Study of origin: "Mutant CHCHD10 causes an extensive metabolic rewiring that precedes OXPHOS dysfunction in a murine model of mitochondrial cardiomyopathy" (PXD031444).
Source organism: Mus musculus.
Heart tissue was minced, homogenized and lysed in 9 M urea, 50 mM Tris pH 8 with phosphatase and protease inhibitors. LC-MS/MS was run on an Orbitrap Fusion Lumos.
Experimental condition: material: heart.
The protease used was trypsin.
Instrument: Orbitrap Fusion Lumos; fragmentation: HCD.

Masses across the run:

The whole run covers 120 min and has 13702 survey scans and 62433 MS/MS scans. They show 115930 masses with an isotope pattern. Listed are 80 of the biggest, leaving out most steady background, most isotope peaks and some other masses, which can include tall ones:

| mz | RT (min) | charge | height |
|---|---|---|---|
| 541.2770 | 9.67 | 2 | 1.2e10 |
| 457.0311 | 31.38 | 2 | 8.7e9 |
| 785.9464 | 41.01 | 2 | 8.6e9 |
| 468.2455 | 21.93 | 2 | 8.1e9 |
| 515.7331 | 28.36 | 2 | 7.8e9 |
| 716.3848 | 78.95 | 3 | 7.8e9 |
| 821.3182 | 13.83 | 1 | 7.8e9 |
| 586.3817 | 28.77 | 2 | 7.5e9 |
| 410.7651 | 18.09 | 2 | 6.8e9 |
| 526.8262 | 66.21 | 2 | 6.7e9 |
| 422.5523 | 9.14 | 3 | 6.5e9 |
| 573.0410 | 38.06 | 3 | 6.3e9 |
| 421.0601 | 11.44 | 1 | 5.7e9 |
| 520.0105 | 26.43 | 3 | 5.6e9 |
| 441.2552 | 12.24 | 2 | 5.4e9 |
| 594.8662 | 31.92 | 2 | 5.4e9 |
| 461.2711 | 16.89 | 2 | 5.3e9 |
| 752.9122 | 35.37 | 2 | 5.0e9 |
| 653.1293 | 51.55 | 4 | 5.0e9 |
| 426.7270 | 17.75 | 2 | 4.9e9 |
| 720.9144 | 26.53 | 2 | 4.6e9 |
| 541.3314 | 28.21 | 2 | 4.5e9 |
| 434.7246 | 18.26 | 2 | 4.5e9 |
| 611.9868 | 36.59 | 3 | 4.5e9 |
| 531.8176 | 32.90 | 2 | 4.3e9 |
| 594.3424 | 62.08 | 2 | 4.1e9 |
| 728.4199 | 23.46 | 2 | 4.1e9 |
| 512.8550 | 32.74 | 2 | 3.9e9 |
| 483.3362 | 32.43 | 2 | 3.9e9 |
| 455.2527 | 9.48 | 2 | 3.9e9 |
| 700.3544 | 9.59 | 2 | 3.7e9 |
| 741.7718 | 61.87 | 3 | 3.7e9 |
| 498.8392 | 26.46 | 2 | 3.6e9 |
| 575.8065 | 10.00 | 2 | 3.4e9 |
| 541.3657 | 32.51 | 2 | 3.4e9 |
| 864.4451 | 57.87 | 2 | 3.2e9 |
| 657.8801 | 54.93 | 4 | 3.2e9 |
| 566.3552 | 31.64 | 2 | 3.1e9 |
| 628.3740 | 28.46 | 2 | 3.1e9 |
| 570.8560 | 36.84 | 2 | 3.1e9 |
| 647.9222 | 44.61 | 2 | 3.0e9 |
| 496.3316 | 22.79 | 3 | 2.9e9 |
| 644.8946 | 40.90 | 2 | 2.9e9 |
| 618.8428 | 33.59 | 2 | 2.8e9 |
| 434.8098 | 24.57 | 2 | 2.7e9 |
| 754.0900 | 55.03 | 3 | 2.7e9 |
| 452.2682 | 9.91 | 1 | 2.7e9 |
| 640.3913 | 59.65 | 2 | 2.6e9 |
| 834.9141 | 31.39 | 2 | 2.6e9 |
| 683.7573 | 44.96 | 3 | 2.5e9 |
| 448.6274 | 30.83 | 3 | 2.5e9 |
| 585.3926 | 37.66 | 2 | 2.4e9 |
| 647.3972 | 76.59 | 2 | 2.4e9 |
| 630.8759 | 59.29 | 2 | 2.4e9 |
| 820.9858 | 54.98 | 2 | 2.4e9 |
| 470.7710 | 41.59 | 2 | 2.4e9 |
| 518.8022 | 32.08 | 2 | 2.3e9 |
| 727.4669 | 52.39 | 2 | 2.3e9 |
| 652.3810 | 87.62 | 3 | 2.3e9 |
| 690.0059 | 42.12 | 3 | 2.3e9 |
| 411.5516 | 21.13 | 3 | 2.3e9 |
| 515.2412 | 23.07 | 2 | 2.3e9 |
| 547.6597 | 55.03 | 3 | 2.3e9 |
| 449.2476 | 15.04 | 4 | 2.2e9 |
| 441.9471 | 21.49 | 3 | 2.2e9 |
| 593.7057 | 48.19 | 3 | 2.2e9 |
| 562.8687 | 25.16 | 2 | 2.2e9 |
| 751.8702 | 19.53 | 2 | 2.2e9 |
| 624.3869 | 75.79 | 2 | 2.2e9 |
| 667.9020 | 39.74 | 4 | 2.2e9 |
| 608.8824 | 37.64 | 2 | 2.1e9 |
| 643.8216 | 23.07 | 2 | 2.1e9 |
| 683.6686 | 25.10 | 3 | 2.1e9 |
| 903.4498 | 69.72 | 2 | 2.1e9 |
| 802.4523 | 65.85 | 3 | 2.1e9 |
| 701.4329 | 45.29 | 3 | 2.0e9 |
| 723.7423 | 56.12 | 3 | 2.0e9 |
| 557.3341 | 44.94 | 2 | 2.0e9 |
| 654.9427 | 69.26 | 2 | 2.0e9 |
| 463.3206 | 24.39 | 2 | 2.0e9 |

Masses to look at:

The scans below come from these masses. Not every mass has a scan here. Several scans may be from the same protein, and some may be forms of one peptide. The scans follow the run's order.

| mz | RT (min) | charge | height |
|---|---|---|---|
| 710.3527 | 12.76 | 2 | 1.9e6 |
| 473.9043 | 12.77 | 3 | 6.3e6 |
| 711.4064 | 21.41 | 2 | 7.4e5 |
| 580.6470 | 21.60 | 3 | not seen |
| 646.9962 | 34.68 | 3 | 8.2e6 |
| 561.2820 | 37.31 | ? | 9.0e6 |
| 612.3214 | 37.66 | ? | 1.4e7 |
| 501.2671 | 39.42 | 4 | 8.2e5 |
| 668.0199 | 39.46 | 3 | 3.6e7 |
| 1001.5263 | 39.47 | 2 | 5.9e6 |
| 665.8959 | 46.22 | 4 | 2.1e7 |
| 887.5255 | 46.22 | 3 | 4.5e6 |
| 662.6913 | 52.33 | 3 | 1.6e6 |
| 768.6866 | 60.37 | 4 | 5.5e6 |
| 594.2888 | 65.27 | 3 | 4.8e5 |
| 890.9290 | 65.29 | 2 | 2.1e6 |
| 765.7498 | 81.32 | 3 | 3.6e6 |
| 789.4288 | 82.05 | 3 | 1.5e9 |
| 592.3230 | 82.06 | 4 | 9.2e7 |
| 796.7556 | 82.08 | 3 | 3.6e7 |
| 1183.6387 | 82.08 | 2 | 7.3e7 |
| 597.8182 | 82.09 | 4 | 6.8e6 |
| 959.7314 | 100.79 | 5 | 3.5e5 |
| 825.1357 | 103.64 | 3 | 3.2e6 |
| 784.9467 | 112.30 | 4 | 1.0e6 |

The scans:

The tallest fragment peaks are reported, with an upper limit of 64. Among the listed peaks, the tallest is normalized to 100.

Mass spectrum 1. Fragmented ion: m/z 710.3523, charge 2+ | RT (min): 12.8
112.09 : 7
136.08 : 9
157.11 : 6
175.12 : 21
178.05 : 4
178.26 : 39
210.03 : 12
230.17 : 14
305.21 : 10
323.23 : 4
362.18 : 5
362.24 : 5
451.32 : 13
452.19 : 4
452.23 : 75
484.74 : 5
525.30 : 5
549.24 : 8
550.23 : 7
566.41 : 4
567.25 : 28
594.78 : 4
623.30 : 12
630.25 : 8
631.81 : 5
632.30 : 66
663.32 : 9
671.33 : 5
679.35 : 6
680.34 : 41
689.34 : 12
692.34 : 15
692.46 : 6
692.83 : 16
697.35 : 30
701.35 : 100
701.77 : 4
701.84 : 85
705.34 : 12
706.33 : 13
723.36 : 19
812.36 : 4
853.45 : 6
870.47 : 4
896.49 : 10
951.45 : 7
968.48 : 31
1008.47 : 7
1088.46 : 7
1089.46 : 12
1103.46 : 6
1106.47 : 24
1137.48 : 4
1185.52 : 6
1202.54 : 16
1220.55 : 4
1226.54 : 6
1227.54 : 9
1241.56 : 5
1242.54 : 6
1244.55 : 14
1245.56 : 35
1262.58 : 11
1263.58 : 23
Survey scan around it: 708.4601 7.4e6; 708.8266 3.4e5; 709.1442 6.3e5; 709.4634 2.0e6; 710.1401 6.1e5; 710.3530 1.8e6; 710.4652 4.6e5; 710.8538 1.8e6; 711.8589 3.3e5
What each peak is:
y1	175.12
y4	452.23
y5	567.25
y6	723.36
y6++	362.18
b1	362.24
b2	525.30
b4	697.35
b5	853.45
b6	968.48
b6++	484.74
b8++	594.78
b9++	623.30
y1-H2O	157.11
y5-H2O	549.24
y5-NH3	550.23
y6-H2O	705.34
y6-NH3	706.33
b6-NH3	951.45
b7-NH3	1008.47
prec-H2O++	701.35
prec-NH3++	701.84
immonium R-NH3	112.09
immonium Y	136.08
cleaved tag	305.21
Putative peptide: [TMTpro]-GYGDRDGYGR
P(correct): 99%
Source protein: RNA binding motif protein, X-linked-like-1 (Rbmxl1, Q91VM5)

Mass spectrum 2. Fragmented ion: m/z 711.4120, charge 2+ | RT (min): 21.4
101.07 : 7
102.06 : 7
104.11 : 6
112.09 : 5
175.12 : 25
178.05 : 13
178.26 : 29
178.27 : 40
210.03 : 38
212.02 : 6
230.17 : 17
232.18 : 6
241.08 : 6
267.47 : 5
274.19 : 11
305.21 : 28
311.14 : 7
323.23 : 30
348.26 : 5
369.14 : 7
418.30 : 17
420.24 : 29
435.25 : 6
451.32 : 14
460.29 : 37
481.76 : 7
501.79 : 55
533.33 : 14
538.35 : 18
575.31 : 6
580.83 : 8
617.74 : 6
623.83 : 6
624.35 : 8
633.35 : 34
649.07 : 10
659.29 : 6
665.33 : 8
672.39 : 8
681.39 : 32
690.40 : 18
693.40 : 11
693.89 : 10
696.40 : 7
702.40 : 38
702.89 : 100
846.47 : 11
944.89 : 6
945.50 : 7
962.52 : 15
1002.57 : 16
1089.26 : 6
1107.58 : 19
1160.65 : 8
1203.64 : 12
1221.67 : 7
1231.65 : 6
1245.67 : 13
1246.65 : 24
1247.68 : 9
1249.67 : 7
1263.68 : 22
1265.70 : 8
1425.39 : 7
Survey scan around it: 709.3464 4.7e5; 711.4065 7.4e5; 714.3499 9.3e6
What each peak is:
y1	175.12
y4	460.29
y5	575.31
y9	1002.57
y9++	501.79
b1	420.24
b2	533.33
b6	962.52
b6++	481.76
b8	1160.65
b8++	580.83
b9++	624.35
b6-NH3	945.50
prec-H2O++	702.40
prec-NH3++	702.89
immonium R-NH3	112.09
cleaved tag	305.21
Putative peptide: [TMTpro]-DLASRDVVSR
P(correct): 90%
Source protein: Succinate dehydrogenase [ubiquinone] flavoprotein subunit, mitochondrial (Sdha, Q8K2B3)

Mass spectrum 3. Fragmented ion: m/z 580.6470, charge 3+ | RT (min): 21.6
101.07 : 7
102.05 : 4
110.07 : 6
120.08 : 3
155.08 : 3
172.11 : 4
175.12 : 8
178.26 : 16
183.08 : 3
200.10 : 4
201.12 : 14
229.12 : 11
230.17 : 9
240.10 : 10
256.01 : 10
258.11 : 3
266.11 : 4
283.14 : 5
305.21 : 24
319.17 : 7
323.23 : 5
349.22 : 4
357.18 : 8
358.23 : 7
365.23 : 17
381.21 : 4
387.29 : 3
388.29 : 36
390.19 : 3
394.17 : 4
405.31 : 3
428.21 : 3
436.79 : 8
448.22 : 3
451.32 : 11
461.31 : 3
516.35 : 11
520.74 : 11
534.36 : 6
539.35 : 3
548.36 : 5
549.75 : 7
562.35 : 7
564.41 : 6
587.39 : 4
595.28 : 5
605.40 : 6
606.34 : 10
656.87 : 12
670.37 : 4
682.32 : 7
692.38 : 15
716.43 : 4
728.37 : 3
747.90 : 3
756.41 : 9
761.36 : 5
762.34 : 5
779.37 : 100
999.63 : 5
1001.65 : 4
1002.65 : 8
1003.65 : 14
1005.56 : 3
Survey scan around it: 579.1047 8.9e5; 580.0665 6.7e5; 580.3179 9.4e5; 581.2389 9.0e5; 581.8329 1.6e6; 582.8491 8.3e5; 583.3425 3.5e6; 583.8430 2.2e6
What each peak is:
y1	175.12
y3	319.17
y4	448.22
y5	595.28
y6	682.32
y7	779.37
y7++	390.19
y8++	606.34
y9++	656.87
y10++	692.38
y11++	756.41
b2	229.12
b3	357.18
b4	428.21
y7-H2O	761.36
y7-NH3	762.34
y11-NH3++	747.90
a2	201.12
internal QA-CO	172.11
internal QA	200.10
internal EQ-H2O	240.10
internal EQ	258.11
internal TK[TMTpro]-H2O	516.35
internal TK[TMTpro]	534.36
internal ATK[TMTpro]-H2O	587.39
internal ATK[TMTpro]	605.40
immonium Q	101.07
immonium E	102.05
immonium F	120.08
cleaved tag	305.21
Putative peptide: VEQATK[TMTpro]PSFESGR
P(correct): 99%
Source protein: RNA binding motif protein, X-linked-like-1 (Rbmxl1, Q91VM5) (or a close relative)

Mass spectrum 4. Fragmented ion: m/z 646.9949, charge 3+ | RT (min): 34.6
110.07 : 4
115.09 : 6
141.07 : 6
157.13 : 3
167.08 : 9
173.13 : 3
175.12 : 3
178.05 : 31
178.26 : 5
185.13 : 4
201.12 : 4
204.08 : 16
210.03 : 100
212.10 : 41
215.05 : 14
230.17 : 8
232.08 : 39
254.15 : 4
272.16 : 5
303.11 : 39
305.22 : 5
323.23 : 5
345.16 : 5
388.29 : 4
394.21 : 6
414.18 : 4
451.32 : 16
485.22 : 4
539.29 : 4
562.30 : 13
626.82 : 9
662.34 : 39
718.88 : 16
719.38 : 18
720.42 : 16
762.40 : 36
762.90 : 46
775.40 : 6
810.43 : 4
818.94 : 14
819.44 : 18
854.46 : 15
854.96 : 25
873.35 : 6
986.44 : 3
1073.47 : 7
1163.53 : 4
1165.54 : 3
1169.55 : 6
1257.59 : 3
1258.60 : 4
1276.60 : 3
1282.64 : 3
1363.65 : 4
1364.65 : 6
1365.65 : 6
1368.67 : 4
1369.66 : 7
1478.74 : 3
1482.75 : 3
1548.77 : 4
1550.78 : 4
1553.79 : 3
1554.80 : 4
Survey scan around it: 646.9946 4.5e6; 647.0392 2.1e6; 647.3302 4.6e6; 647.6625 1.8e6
What each peak is:
y1	451.32
y4	720.42
y7++	562.30
y8++	626.82
y9++	662.34
y10++	718.88
y11++	762.40
y12++	818.94
y13++	854.46
b2	232.08
b3	303.11
b5-H2O	485.22
a2	204.08
internal ALS-H2O	254.15
internal ALS	272.16
internal C[Carbamidomethyl]AL	345.16
cleaved tag	305.22
y10++ 13C	719.38
y11++ 13C	762.90
y12++ 13C	819.44
y13++ 13C	854.96
Putative peptide: AC[Carbamidomethyl]ALSIAESC[Carbamidomethyl]RPGDK[TMTpro]
P(correct): 99%
Source protein: Succinate dehydrogenase [ubiquinone] flavoprotein subunit, mitochondrial (Sdha, Q8K2B3)

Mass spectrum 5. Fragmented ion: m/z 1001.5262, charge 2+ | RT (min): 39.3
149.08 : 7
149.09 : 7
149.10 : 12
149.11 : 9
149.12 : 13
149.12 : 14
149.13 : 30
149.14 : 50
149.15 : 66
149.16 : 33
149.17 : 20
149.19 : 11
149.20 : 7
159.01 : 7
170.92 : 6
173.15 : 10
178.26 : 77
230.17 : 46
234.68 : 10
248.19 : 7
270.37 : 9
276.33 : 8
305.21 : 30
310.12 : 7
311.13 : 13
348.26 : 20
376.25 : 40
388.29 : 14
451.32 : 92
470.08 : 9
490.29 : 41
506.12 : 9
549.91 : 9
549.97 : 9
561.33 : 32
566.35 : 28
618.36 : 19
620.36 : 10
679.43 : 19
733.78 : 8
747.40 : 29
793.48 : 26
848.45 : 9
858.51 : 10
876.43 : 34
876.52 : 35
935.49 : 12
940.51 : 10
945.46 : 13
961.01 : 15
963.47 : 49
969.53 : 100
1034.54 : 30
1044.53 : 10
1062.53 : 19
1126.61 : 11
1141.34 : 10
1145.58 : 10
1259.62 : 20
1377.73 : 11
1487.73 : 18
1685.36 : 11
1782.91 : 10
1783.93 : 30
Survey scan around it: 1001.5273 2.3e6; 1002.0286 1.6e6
What each peak is:
y1	451.32
y2	566.35
y3	679.43
y4	793.48
y5	940.51
y7	1126.61
b1	376.25
b2	490.29
b3	561.33
b4	618.36
b5	747.40
b7	963.47
y5-CH4SO	876.52
y10-CH4SO	1377.73
b7-H2O	945.46
b8-H2O	1044.53
b9-CH4SO	1145.58
b10-CH4SO	1259.62
b12-CH4SO	1487.73
a1	348.26
prec-CH4SO++	969.53
cleaved tag	305.21
Putative peptide: [TMTpro]-ANAGEESVM[Oxidation]NLDK[TMTpro]
P(correct): 99%
Source protein: Succinate dehydrogenase [ubiquinone] flavoprotein subunit, mitochondrial (Sdha, Q8K2B3)

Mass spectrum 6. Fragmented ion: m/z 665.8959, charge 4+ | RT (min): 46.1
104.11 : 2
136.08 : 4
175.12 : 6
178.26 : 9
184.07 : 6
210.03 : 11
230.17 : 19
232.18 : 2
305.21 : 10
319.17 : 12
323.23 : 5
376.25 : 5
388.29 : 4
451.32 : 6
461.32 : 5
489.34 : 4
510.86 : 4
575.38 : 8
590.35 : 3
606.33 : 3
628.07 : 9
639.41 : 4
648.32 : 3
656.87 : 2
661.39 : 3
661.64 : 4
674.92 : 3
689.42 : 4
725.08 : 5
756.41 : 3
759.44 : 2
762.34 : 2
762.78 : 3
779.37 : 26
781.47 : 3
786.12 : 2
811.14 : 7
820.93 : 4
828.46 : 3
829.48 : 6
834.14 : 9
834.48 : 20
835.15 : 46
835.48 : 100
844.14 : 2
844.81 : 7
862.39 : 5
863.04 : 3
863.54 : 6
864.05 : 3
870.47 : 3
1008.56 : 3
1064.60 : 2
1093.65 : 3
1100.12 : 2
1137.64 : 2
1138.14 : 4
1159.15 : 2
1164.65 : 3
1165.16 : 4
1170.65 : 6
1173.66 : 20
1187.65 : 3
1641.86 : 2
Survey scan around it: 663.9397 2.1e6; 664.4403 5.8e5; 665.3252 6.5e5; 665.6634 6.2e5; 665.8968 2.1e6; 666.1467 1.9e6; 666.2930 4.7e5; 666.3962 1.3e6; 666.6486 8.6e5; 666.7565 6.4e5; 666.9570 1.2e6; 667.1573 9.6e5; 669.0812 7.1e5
Compared with scan 3, the neutral mass is about 920.64 Da heavier. Recurring here: scan 3's y1, y3, y7, y9++ and y11++.
What each peak is:
y1	175.12
y3	319.17
y7	779.37
y9++	656.87
y11++	756.41
y12++	820.93
y13++	870.47
b1	376.25
b2	489.34
b3++	461.32
b4++	510.86
b5++	575.38
b6++	639.41
b7++	674.92
b9+++	628.07
b13+++	781.47
b15+++	829.48
y7-NH3	762.34
prec-H2O++++	661.39
prec-NH3++++	661.64
cleaved tag	305.21
Putative peptide: [TMTpro]-AIK[TMTpro]VEQATK[TMTpro]PSFESGR
P(correct): 99%
Source protein: RNA binding motif protein, X-linked-like-1 (Rbmxl1, Q91VM5) (or a close relative)

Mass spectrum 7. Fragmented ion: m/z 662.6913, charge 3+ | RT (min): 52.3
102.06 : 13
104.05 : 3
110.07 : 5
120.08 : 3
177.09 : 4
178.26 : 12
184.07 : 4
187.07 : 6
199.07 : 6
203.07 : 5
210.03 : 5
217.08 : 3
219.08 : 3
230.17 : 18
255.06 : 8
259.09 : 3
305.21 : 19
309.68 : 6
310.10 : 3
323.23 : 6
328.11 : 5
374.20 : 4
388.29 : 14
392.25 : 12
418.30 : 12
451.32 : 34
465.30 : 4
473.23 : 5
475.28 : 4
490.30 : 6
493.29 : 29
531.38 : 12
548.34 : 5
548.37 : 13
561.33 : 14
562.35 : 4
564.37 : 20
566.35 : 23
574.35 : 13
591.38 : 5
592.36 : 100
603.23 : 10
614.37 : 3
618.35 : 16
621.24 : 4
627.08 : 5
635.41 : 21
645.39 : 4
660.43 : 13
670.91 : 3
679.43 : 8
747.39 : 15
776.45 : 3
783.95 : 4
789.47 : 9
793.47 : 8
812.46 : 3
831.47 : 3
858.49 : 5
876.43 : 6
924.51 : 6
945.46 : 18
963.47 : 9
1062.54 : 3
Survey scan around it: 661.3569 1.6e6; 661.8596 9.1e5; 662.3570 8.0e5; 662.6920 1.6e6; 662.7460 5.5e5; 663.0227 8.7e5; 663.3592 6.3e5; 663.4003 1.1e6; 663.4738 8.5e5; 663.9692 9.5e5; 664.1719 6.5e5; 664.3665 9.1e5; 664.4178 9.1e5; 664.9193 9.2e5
Against scan 5, the neutral mass is about 15.99 Da lighter. Recurring here: that scan's b3, b4, b5, b7, y1, y2, y3 and y4. Moved by the same mass: that scan's y5 to 924.51.
What each peak is:
y1	451.32
y2	566.35
y3	679.43
y4	793.47
y5	924.51
b2	490.30
b3	561.33
b4	618.35
b5	747.39
b7	963.47
b8	1062.54
y2-H2O	548.34
y4-NH3	776.45
b7-H2O	945.46
immonium E	102.06
immonium M	104.05
cleaved tag	305.21
Putative peptide: [TMTpro]-ANAGEESVMNLDK[TMTpro]
P(correct): 99%
Source protein: Succinate dehydrogenase [ubiquinone] flavoprotein subunit, mitochondrial (Sdha, Q8K2B3)

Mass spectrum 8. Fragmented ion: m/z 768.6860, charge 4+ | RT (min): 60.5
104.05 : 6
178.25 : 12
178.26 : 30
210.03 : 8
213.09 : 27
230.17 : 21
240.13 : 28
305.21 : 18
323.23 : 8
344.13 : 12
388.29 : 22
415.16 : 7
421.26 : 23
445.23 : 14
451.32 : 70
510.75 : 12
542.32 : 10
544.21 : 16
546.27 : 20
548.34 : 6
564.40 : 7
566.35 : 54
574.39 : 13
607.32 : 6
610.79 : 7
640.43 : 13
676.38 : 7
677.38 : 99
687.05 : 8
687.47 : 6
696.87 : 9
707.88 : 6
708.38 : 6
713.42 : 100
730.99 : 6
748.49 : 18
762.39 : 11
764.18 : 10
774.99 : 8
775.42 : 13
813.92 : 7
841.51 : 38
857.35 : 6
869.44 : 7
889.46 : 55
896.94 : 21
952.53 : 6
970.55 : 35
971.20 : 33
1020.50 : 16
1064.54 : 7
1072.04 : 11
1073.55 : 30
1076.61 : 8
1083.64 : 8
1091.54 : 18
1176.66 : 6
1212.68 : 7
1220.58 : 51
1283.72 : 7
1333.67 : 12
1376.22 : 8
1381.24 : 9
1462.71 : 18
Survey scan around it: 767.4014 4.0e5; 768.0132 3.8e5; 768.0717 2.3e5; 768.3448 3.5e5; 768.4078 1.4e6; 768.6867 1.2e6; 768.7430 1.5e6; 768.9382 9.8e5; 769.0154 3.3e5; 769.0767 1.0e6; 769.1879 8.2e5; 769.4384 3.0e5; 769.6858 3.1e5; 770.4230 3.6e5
What each peak is:
y1	451.32
y2	564.40
y4	748.49
y6++	640.43
y9++	774.99
y14++	1076.61
y16++	1176.66
b3	607.32
b11++	762.39
b14++	896.94
b16+++	775.42
prec-H2O++++	764.18
cleaved tag	305.21
Putative peptide: [TMTpro]-AC[Carbamidomethyl]ALSIAESC[Carbamidomethyl]RPGDK[TMTpro]VPSIK[TMTpro]
P(correct): 90%
Source protein: Succinate dehydrogenase [ubiquinone] flavoprotein subunit, mitochondrial (Sdha, Q8K2B3)

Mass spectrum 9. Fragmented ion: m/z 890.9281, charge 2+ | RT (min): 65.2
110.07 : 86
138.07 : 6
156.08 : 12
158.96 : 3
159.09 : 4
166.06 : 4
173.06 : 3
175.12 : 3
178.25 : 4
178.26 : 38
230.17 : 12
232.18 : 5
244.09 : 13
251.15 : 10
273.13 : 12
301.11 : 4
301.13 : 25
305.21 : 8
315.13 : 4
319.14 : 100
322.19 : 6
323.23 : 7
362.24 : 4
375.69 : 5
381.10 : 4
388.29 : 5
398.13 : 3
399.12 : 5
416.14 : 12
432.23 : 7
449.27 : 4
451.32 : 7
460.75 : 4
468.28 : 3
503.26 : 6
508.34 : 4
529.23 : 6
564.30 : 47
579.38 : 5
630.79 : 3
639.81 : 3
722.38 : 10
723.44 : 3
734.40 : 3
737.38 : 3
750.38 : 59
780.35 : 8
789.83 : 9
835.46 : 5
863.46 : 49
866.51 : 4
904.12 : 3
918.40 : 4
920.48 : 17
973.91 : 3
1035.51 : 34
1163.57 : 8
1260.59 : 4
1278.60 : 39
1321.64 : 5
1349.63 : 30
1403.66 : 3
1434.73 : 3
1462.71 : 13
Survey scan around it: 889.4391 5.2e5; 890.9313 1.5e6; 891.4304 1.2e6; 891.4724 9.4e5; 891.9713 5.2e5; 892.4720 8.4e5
What each peak is:
y2	319.14
y3	432.23
y4	503.26
y8	918.40
b1	362.24
b2	449.27
b3	564.30
b4	750.38
b5	863.46
b6	920.48
b7	1035.51
b8	1163.57
b9	1278.60
b10	1349.63
b11	1462.71
y2-H2O	301.13
b9-H2O	1260.59
a4	722.38
a5	835.46
a10	1321.64
a11	1434.73
internal GD	173.06
internal DQ	244.09
internal IH	251.15
internal GDQ	301.11
internal QDA	315.13
internal AIH	322.19
internal GDQD	416.14
immonium H	110.07
immonium W	159.09
cleaved tag	305.21
Putative peptide: [TMTpro]-GSDWLGDQDAIHY
P(correct): 99%
Source protein: Succinate dehydrogenase [ubiquinone] flavoprotein subunit, mitochondrial (Sdha, Q8K2B3)

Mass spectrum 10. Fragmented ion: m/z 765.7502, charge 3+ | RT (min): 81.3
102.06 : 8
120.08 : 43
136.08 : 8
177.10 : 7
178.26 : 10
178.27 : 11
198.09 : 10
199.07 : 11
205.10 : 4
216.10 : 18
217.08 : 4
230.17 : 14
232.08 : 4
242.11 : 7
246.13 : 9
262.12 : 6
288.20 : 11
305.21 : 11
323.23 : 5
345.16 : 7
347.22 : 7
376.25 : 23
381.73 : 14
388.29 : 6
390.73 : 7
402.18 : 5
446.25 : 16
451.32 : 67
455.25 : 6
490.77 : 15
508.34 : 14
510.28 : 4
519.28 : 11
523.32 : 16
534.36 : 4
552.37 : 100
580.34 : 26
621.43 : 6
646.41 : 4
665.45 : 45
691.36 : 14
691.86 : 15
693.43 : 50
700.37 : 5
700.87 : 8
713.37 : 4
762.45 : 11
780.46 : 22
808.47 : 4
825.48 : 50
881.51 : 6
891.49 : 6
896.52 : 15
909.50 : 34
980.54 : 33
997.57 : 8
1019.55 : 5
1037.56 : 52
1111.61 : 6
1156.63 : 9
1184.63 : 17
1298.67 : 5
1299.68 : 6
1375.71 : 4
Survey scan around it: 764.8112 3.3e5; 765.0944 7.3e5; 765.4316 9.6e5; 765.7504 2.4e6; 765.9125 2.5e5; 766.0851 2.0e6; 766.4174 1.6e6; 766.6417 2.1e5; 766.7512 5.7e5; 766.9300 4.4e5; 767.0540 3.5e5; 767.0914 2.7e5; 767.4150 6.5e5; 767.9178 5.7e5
What each peak is:
y1	451.32
y2	552.37
y3	665.45
y4	825.48
y5	896.52
y6	997.57
y7	1111.61
b1	376.25
b2	523.32
b3	580.34
b4	693.43
b5	780.46
b6	909.50
b7	980.54
b8	1037.56
b9	1184.63
b10	1298.67
y2-H2O	534.36
y6-NH3++	490.77
b5-H2O	762.45
b6-H2O	891.49
b8-H2O	1019.55
a6	881.51
a9	1156.63
internal FG-CO	177.10
internal NT-H2O	198.09
internal SE-H2O	199.07
internal FG	205.10
internal NT	216.10
internal SE	217.08
internal AC[Carbamidomethyl]	232.08
internal FN	262.12
internal AC[Carbamidomethyl]L	345.16
immonium E	102.06
immonium F	120.08
cleaved tag	305.21
b10 13C	1299.68
Putative peptide: [TMTpro]-AFGLSEAGFNTAC[Carbamidomethyl]LTK[TMTpro]
P(correct): 99%
Source protein: Succinate dehydrogenase [ubiquinone] flavoprotein subunit, mitochondrial (Sdha, Q8K2B3)

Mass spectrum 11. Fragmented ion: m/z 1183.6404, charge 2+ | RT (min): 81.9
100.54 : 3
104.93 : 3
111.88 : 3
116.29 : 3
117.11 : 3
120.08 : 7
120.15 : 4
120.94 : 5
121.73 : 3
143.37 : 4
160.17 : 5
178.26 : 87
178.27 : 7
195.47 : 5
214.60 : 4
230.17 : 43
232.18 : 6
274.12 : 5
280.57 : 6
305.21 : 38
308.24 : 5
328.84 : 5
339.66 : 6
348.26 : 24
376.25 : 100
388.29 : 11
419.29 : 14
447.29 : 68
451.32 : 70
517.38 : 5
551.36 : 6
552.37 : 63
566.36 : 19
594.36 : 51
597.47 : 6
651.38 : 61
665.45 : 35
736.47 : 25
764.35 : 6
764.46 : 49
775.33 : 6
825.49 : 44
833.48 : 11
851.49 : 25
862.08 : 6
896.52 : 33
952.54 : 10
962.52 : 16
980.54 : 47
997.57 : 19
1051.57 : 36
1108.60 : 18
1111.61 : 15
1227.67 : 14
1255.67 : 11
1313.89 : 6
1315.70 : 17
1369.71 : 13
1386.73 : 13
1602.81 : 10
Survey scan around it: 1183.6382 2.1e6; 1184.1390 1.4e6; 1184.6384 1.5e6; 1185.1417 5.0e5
Against scan 10, this peptide measures about 71.04 Da heavier. Shared peaks include that scan's b1, y1, y2, y3, y4, y5, y6 and y7. Moved by the same mass: scan 10's b2 to 594.36 (b3 here), b3 to 651.38 (b4 here), b4 to 764.46 (b5 here), b5 to 851.49 (b6 here), b6 to 980.54 (b7 here).
What each peak is:
y1	451.32
y2	552.37
y3	665.45
y4	825.49
y5	896.52
y6	997.57
y7	1111.61
y9	1315.70
y10	1386.73
y12	1602.81
b1	376.25
b2	447.29
b3	594.36
b4	651.38
b5	764.46
b6	851.49
b7	980.54
b8	1051.57
b9	1108.60
b10	1255.67
b11	1369.71
b6-H2O	833.48
b7-H2O	962.52
a1	348.26
a2	419.29
a3	566.36
a5	736.47
a7	952.54
a10	1227.67
internal C[Carbamidomethyl]L	274.12
immonium F	120.08
cleaved tag	305.21
Putative peptide: [TMTpro]-AAFGLSEAGFNTAC[Carbamidomethyl]LTK[TMTpro]
P(correct): 99%
Source protein: Succinate dehydrogenase [ubiquinone] flavoprotein subunit, mitochondrial (Sdha, Q8K2B3)

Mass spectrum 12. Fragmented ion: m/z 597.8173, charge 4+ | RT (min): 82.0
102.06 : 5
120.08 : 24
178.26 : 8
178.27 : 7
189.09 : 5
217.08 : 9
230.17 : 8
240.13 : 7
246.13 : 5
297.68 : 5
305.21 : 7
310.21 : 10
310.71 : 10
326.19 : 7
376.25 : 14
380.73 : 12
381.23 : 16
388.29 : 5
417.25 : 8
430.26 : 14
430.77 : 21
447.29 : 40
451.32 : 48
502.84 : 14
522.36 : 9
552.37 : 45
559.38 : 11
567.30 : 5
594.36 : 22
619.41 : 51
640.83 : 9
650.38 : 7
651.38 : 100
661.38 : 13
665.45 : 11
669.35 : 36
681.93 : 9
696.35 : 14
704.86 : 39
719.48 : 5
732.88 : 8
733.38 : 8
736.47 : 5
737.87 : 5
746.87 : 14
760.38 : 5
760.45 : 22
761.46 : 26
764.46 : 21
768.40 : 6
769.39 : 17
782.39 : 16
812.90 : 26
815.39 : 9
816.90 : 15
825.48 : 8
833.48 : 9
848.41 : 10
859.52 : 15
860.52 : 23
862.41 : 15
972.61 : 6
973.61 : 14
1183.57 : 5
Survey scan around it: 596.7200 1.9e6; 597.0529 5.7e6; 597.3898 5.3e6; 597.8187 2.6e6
What each peak is: no assignments
Putative peptide: unassigned

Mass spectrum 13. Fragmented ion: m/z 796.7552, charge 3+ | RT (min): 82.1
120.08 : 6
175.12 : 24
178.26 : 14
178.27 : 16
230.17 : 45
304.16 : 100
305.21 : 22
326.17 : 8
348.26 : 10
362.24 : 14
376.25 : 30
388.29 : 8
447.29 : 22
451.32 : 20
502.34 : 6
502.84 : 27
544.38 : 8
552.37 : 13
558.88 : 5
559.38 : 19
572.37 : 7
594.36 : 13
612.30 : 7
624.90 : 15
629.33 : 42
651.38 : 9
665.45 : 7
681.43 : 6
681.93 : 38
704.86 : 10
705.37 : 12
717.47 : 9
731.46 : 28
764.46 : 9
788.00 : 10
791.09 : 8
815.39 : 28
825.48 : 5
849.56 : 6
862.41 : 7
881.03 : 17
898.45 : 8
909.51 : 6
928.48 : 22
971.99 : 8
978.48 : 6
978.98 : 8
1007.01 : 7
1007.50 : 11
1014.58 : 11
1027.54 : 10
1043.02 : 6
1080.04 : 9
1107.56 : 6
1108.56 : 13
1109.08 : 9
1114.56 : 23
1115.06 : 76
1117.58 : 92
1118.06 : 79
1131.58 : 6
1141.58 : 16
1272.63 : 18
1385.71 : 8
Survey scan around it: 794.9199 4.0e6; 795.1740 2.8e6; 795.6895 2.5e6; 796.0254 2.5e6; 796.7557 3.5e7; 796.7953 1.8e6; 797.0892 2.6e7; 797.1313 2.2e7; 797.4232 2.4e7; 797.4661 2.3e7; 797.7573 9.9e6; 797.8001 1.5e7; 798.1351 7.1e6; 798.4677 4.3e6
What each peak is:
y1	451.32
y2	552.37
y3	665.45
y4	825.48
y16++	1007.01
b1	376.25
b2	447.29
b3	594.36
b4	651.38
b5	764.46
a1	348.26
prec-NH3+++	791.09
immonium F	120.08
cleaved tag	305.21
y16++ 13C	1007.50
Putative peptide: [TMTpro]-AAFGLSEAGFNTAC[Carbamidomethyl]LTK[TMTpro] with a sodium ion in place of a proton (+21.982 Da); the site is not settled
P(correct): 40%
Source protein: Succinate dehydrogenase [ubiquinone] flavoprotein subunit, mitochondrial (Sdha, Q8K2B3), if the peptide is right

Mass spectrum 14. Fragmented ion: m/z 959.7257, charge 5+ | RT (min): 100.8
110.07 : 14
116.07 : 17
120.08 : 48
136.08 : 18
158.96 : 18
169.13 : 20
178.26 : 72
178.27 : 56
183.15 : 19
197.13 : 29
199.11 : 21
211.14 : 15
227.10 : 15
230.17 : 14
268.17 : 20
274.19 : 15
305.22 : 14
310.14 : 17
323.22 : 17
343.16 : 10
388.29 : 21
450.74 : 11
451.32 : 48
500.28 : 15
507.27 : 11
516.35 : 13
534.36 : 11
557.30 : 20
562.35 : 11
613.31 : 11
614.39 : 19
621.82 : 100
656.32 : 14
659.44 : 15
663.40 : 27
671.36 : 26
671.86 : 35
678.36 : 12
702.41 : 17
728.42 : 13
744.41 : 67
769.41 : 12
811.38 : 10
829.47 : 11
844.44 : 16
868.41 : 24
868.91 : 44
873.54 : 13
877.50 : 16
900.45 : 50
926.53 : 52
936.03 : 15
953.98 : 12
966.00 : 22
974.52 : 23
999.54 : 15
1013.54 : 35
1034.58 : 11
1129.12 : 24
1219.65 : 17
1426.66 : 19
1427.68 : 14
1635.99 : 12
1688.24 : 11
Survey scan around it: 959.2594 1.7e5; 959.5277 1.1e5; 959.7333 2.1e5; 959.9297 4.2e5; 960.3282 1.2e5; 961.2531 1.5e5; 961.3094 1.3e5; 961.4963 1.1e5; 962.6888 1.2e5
What each peak is:
y1	451.32
y2	614.39
y3	728.42
y4	829.47
y5	926.53
y15+++	671.36
b2	211.14
b3	268.17
b8	769.41
b9	900.45
b10	1013.54
a2	183.15
internal AGVD	343.16
internal TK[TMTpro]E	663.40
immonium H	110.07
immonium F	120.08
immonium Y	136.08
cleaved tag	305.22
Putative peptide: LPGISETAMIFAGVDVTK[TMTpro]EPIPVLPTVHYNM[Oxidation]GGIPTNYK[TMTpro]
P(correct): 60%
Runners-up: LPGISETAMIFAGVDVTK[TMTpro]EPIPVLPTVH[Oxidation]YNMGGIPTNYK[TMTpro], 10%; LPGISETAMIFAGVDVTK[TMTpro]EPIPVLP[Oxidation]TVHYNMGGIPTNYK[TMTpro], 5%; LPGISETAMIFAGVDVTK[TMTpro]EP[Oxidation]IPVLPTVHYNMGGIPTNYK[TMTpro], 5%
Source protein: Succinate dehydrogenase [ubiquinone] flavoprotein subunit, mitochondrial (Sdha, Q8K2B3)

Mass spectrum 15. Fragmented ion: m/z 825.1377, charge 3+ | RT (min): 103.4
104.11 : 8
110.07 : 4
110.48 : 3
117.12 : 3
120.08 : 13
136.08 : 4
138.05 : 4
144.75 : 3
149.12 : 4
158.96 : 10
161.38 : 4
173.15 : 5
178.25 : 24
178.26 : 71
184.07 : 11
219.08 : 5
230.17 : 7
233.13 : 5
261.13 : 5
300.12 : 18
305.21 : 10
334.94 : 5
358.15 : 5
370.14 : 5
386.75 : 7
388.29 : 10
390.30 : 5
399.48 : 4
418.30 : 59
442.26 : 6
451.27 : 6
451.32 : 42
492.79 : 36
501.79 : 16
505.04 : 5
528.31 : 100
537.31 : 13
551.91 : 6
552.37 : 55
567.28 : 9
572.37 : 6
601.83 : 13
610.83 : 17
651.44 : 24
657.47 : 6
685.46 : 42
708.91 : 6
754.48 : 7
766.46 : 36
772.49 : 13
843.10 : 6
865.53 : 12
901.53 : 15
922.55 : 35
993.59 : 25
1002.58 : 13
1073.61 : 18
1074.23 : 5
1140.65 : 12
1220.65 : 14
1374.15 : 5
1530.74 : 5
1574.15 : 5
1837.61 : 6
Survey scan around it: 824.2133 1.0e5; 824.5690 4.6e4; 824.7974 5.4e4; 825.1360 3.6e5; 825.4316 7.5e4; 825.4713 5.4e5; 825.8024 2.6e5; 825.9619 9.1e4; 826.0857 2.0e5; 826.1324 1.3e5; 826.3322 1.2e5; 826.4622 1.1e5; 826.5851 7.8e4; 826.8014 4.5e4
What each peak is:
y1	451.32
y2	552.37
y3	651.44
y4	766.46
y5	865.53
y6	922.55
y7	993.59
y8	1140.65
b1	418.30
b3	572.37
b4	685.46
b5	772.49
b6	901.53
b7	1002.58
b8	1073.61
b9	1220.65
b5-H2O	754.48
a1	390.30
internal AM[Oxidation]	219.08
internal M[Oxidation]I-CO	233.13
internal M[Oxidation]I	261.13
immonium F	120.08
cleaved tag	305.21
Putative peptide: [TMTpro]-LPGISETAM[Oxidation]IFAGVDVTK[TMTpro]
P(correct): 99%
Source protein: Succinate dehydrogenase [ubiquinone] flavoprotein subunit, mitochondrial (Sdha, Q8K2B3)

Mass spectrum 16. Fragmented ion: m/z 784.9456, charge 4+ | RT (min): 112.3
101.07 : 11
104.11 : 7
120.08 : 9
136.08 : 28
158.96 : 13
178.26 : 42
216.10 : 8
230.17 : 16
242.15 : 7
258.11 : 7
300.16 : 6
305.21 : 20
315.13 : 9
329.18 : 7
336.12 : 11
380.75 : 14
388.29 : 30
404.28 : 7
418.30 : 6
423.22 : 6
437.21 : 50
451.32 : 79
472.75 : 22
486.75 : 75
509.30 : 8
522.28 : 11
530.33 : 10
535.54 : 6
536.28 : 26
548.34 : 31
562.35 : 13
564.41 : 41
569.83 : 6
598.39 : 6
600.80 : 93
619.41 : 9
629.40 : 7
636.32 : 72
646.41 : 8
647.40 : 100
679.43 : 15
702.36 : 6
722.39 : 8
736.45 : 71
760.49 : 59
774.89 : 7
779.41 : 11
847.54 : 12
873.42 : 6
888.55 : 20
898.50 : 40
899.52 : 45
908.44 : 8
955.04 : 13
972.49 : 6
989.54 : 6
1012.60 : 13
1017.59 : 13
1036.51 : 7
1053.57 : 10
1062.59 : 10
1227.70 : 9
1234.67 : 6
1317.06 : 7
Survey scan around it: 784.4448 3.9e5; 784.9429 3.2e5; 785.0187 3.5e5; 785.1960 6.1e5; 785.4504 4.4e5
What each peak is:
y1	451.32
y2	564.41
y3	679.43
y4	736.45
y5	899.52
y6	1012.60
y8	1227.70
b1	404.28
b3	548.34
b4	647.40
b5	760.49
b6	888.55
b7	1017.59
b11++	898.50
b12++	955.04
b14++	1062.59
b3-H2O	530.33
b4-H2O	629.40
b13-H2O++	989.54
b14-H2O++	1053.57
a4	619.41
internal SQ	216.10
internal LQ	242.15
internal QE	258.11
internal QEG	315.13
internal ISQ	329.18
internal YGD	336.12
internal EK[TMTpro]	562.35
internal C[Carbamidomethyl]EK[TMTpro]	722.39
internal GC[Carbamidomethyl]EK[TMTpro]	779.41
immonium Q	101.07
immonium Y	136.08
cleaved tag	305.21
Putative peptide: [TMTpro]-VGSVLQEGC[Carbamidomethyl]EK[TMTpro]ISQLYGDLK[TMTpro] isolated at M+1
P(correct): 99%
Source protein: Succinate dehydrogenase [ubiquinone] flavoprotein subunit, mitochondrial (Sdha, Q8K2B3)

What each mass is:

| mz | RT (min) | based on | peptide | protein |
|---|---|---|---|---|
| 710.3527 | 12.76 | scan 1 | [TMTpro]-GYGDRDGYGR | Rbmxl1 |
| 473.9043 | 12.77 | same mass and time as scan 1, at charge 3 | [TMTpro]-GYGDRDGYGR | Rbmxl1 |
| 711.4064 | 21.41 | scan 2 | [TMTpro]-DLASRDVVSR | Sdha |
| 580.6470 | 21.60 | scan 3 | VEQATK[TMTpro]PSFESGR | Rbmxl1 (or a close relative) |
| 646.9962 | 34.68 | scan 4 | AC[Carbamidomethyl]ALSIAESC[Carbamidomethyl]RPGDK[TMTpro] | Sdha |
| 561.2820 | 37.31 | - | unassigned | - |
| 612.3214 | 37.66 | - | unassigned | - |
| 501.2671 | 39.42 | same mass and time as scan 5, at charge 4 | [TMTpro]-ANAGEESVM[Oxidation]NLDK[TMTpro] | Sdha |
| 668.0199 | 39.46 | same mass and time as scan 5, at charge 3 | [TMTpro]-ANAGEESVM[Oxidation]NLDK[TMTpro] | Sdha |
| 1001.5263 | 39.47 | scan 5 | [TMTpro]-ANAGEESVM[Oxidation]NLDK[TMTpro] | Sdha |
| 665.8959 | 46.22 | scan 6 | [TMTpro]-AIK[TMTpro]VEQATK[TMTpro]PSFESGR | Rbmxl1 (or a close relative) |
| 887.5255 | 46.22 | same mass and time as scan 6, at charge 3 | [TMTpro]-AIK[TMTpro]VEQATK[TMTpro]PSFESGR | Rbmxl1 (or a close relative) |
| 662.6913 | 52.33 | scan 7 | [TMTpro]-ANAGEESVMNLDK[TMTpro] | Sdha |
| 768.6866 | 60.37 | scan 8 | [TMTpro]-AC[Carbamidomethyl]ALSIAESC[Carbamidomethyl]RPGDK[TMTpro]VPSIK[TMTpro] | Sdha |
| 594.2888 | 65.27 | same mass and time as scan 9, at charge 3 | [TMTpro]-GSDWLGDQDAIHY | Sdha |
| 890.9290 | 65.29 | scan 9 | [TMTpro]-GSDWLGDQDAIHY | Sdha |
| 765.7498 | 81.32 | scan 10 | [TMTpro]-AFGLSEAGFNTAC[Carbamidomethyl]LTK[TMTpro] | Sdha |
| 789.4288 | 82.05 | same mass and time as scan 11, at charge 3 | [TMTpro]-AAFGLSEAGFNTAC[Carbamidomethyl]LTK[TMTpro] | Sdha |
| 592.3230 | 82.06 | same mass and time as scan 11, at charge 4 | [TMTpro]-AAFGLSEAGFNTAC[Carbamidomethyl]LTK[TMTpro] | Sdha |
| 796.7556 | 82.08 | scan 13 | [TMTpro]-AAFGLSEAGFNTAC[Carbamidomethyl]LTK[TMTpro] and a sodium ion in place of a proton (+21.982 Da), position not fixed by the fragments (only a guess) | Sdha, if the peptide is right |
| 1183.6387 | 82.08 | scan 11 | [TMTpro]-AAFGLSEAGFNTAC[Carbamidomethyl]LTK[TMTpro] | Sdha |
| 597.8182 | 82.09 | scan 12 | unassigned | - |
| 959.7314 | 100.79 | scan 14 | LPGISETAMIFAGVDVTK[TMTpro]EPIPVLPTVHYNM[Oxidation]GGIPTNYK[TMTpro] (site uncertain) | Sdha |
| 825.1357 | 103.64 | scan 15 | [TMTpro]-LPGISETAM[Oxidation]IFAGVDVTK[TMTpro] | Sdha |
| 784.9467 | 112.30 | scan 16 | [TMTpro]-VGSVLQEGC[Carbamidomethyl]EK[TMTpro]ISQLYGDLK[TMTpro] isolated at M+1 | Sdha |

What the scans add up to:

- Scans 1, 3 and 6: 3 peptides of RNA binding motif protein, X-linked-like-1 (Rbmxl1, Q91VM5). These scans cover residues 78-93 and 256-265 of its 388 residues. 2 of the peptides could also come from a close relative.
- Scans 2, 4, 5, 7, 8, 9, 10, 11, 14, 15 and 16: 10 peptides of Succinate dehydrogenase [ubiquinone] flavoprotein subunit, mitochondrial (Sdha, Q8K2B3). These scans cover residues 76-92, 129-141, 336-345, 380-418, 466-498 and 528-547 of its 664 residues. Scan 13 may belong here too.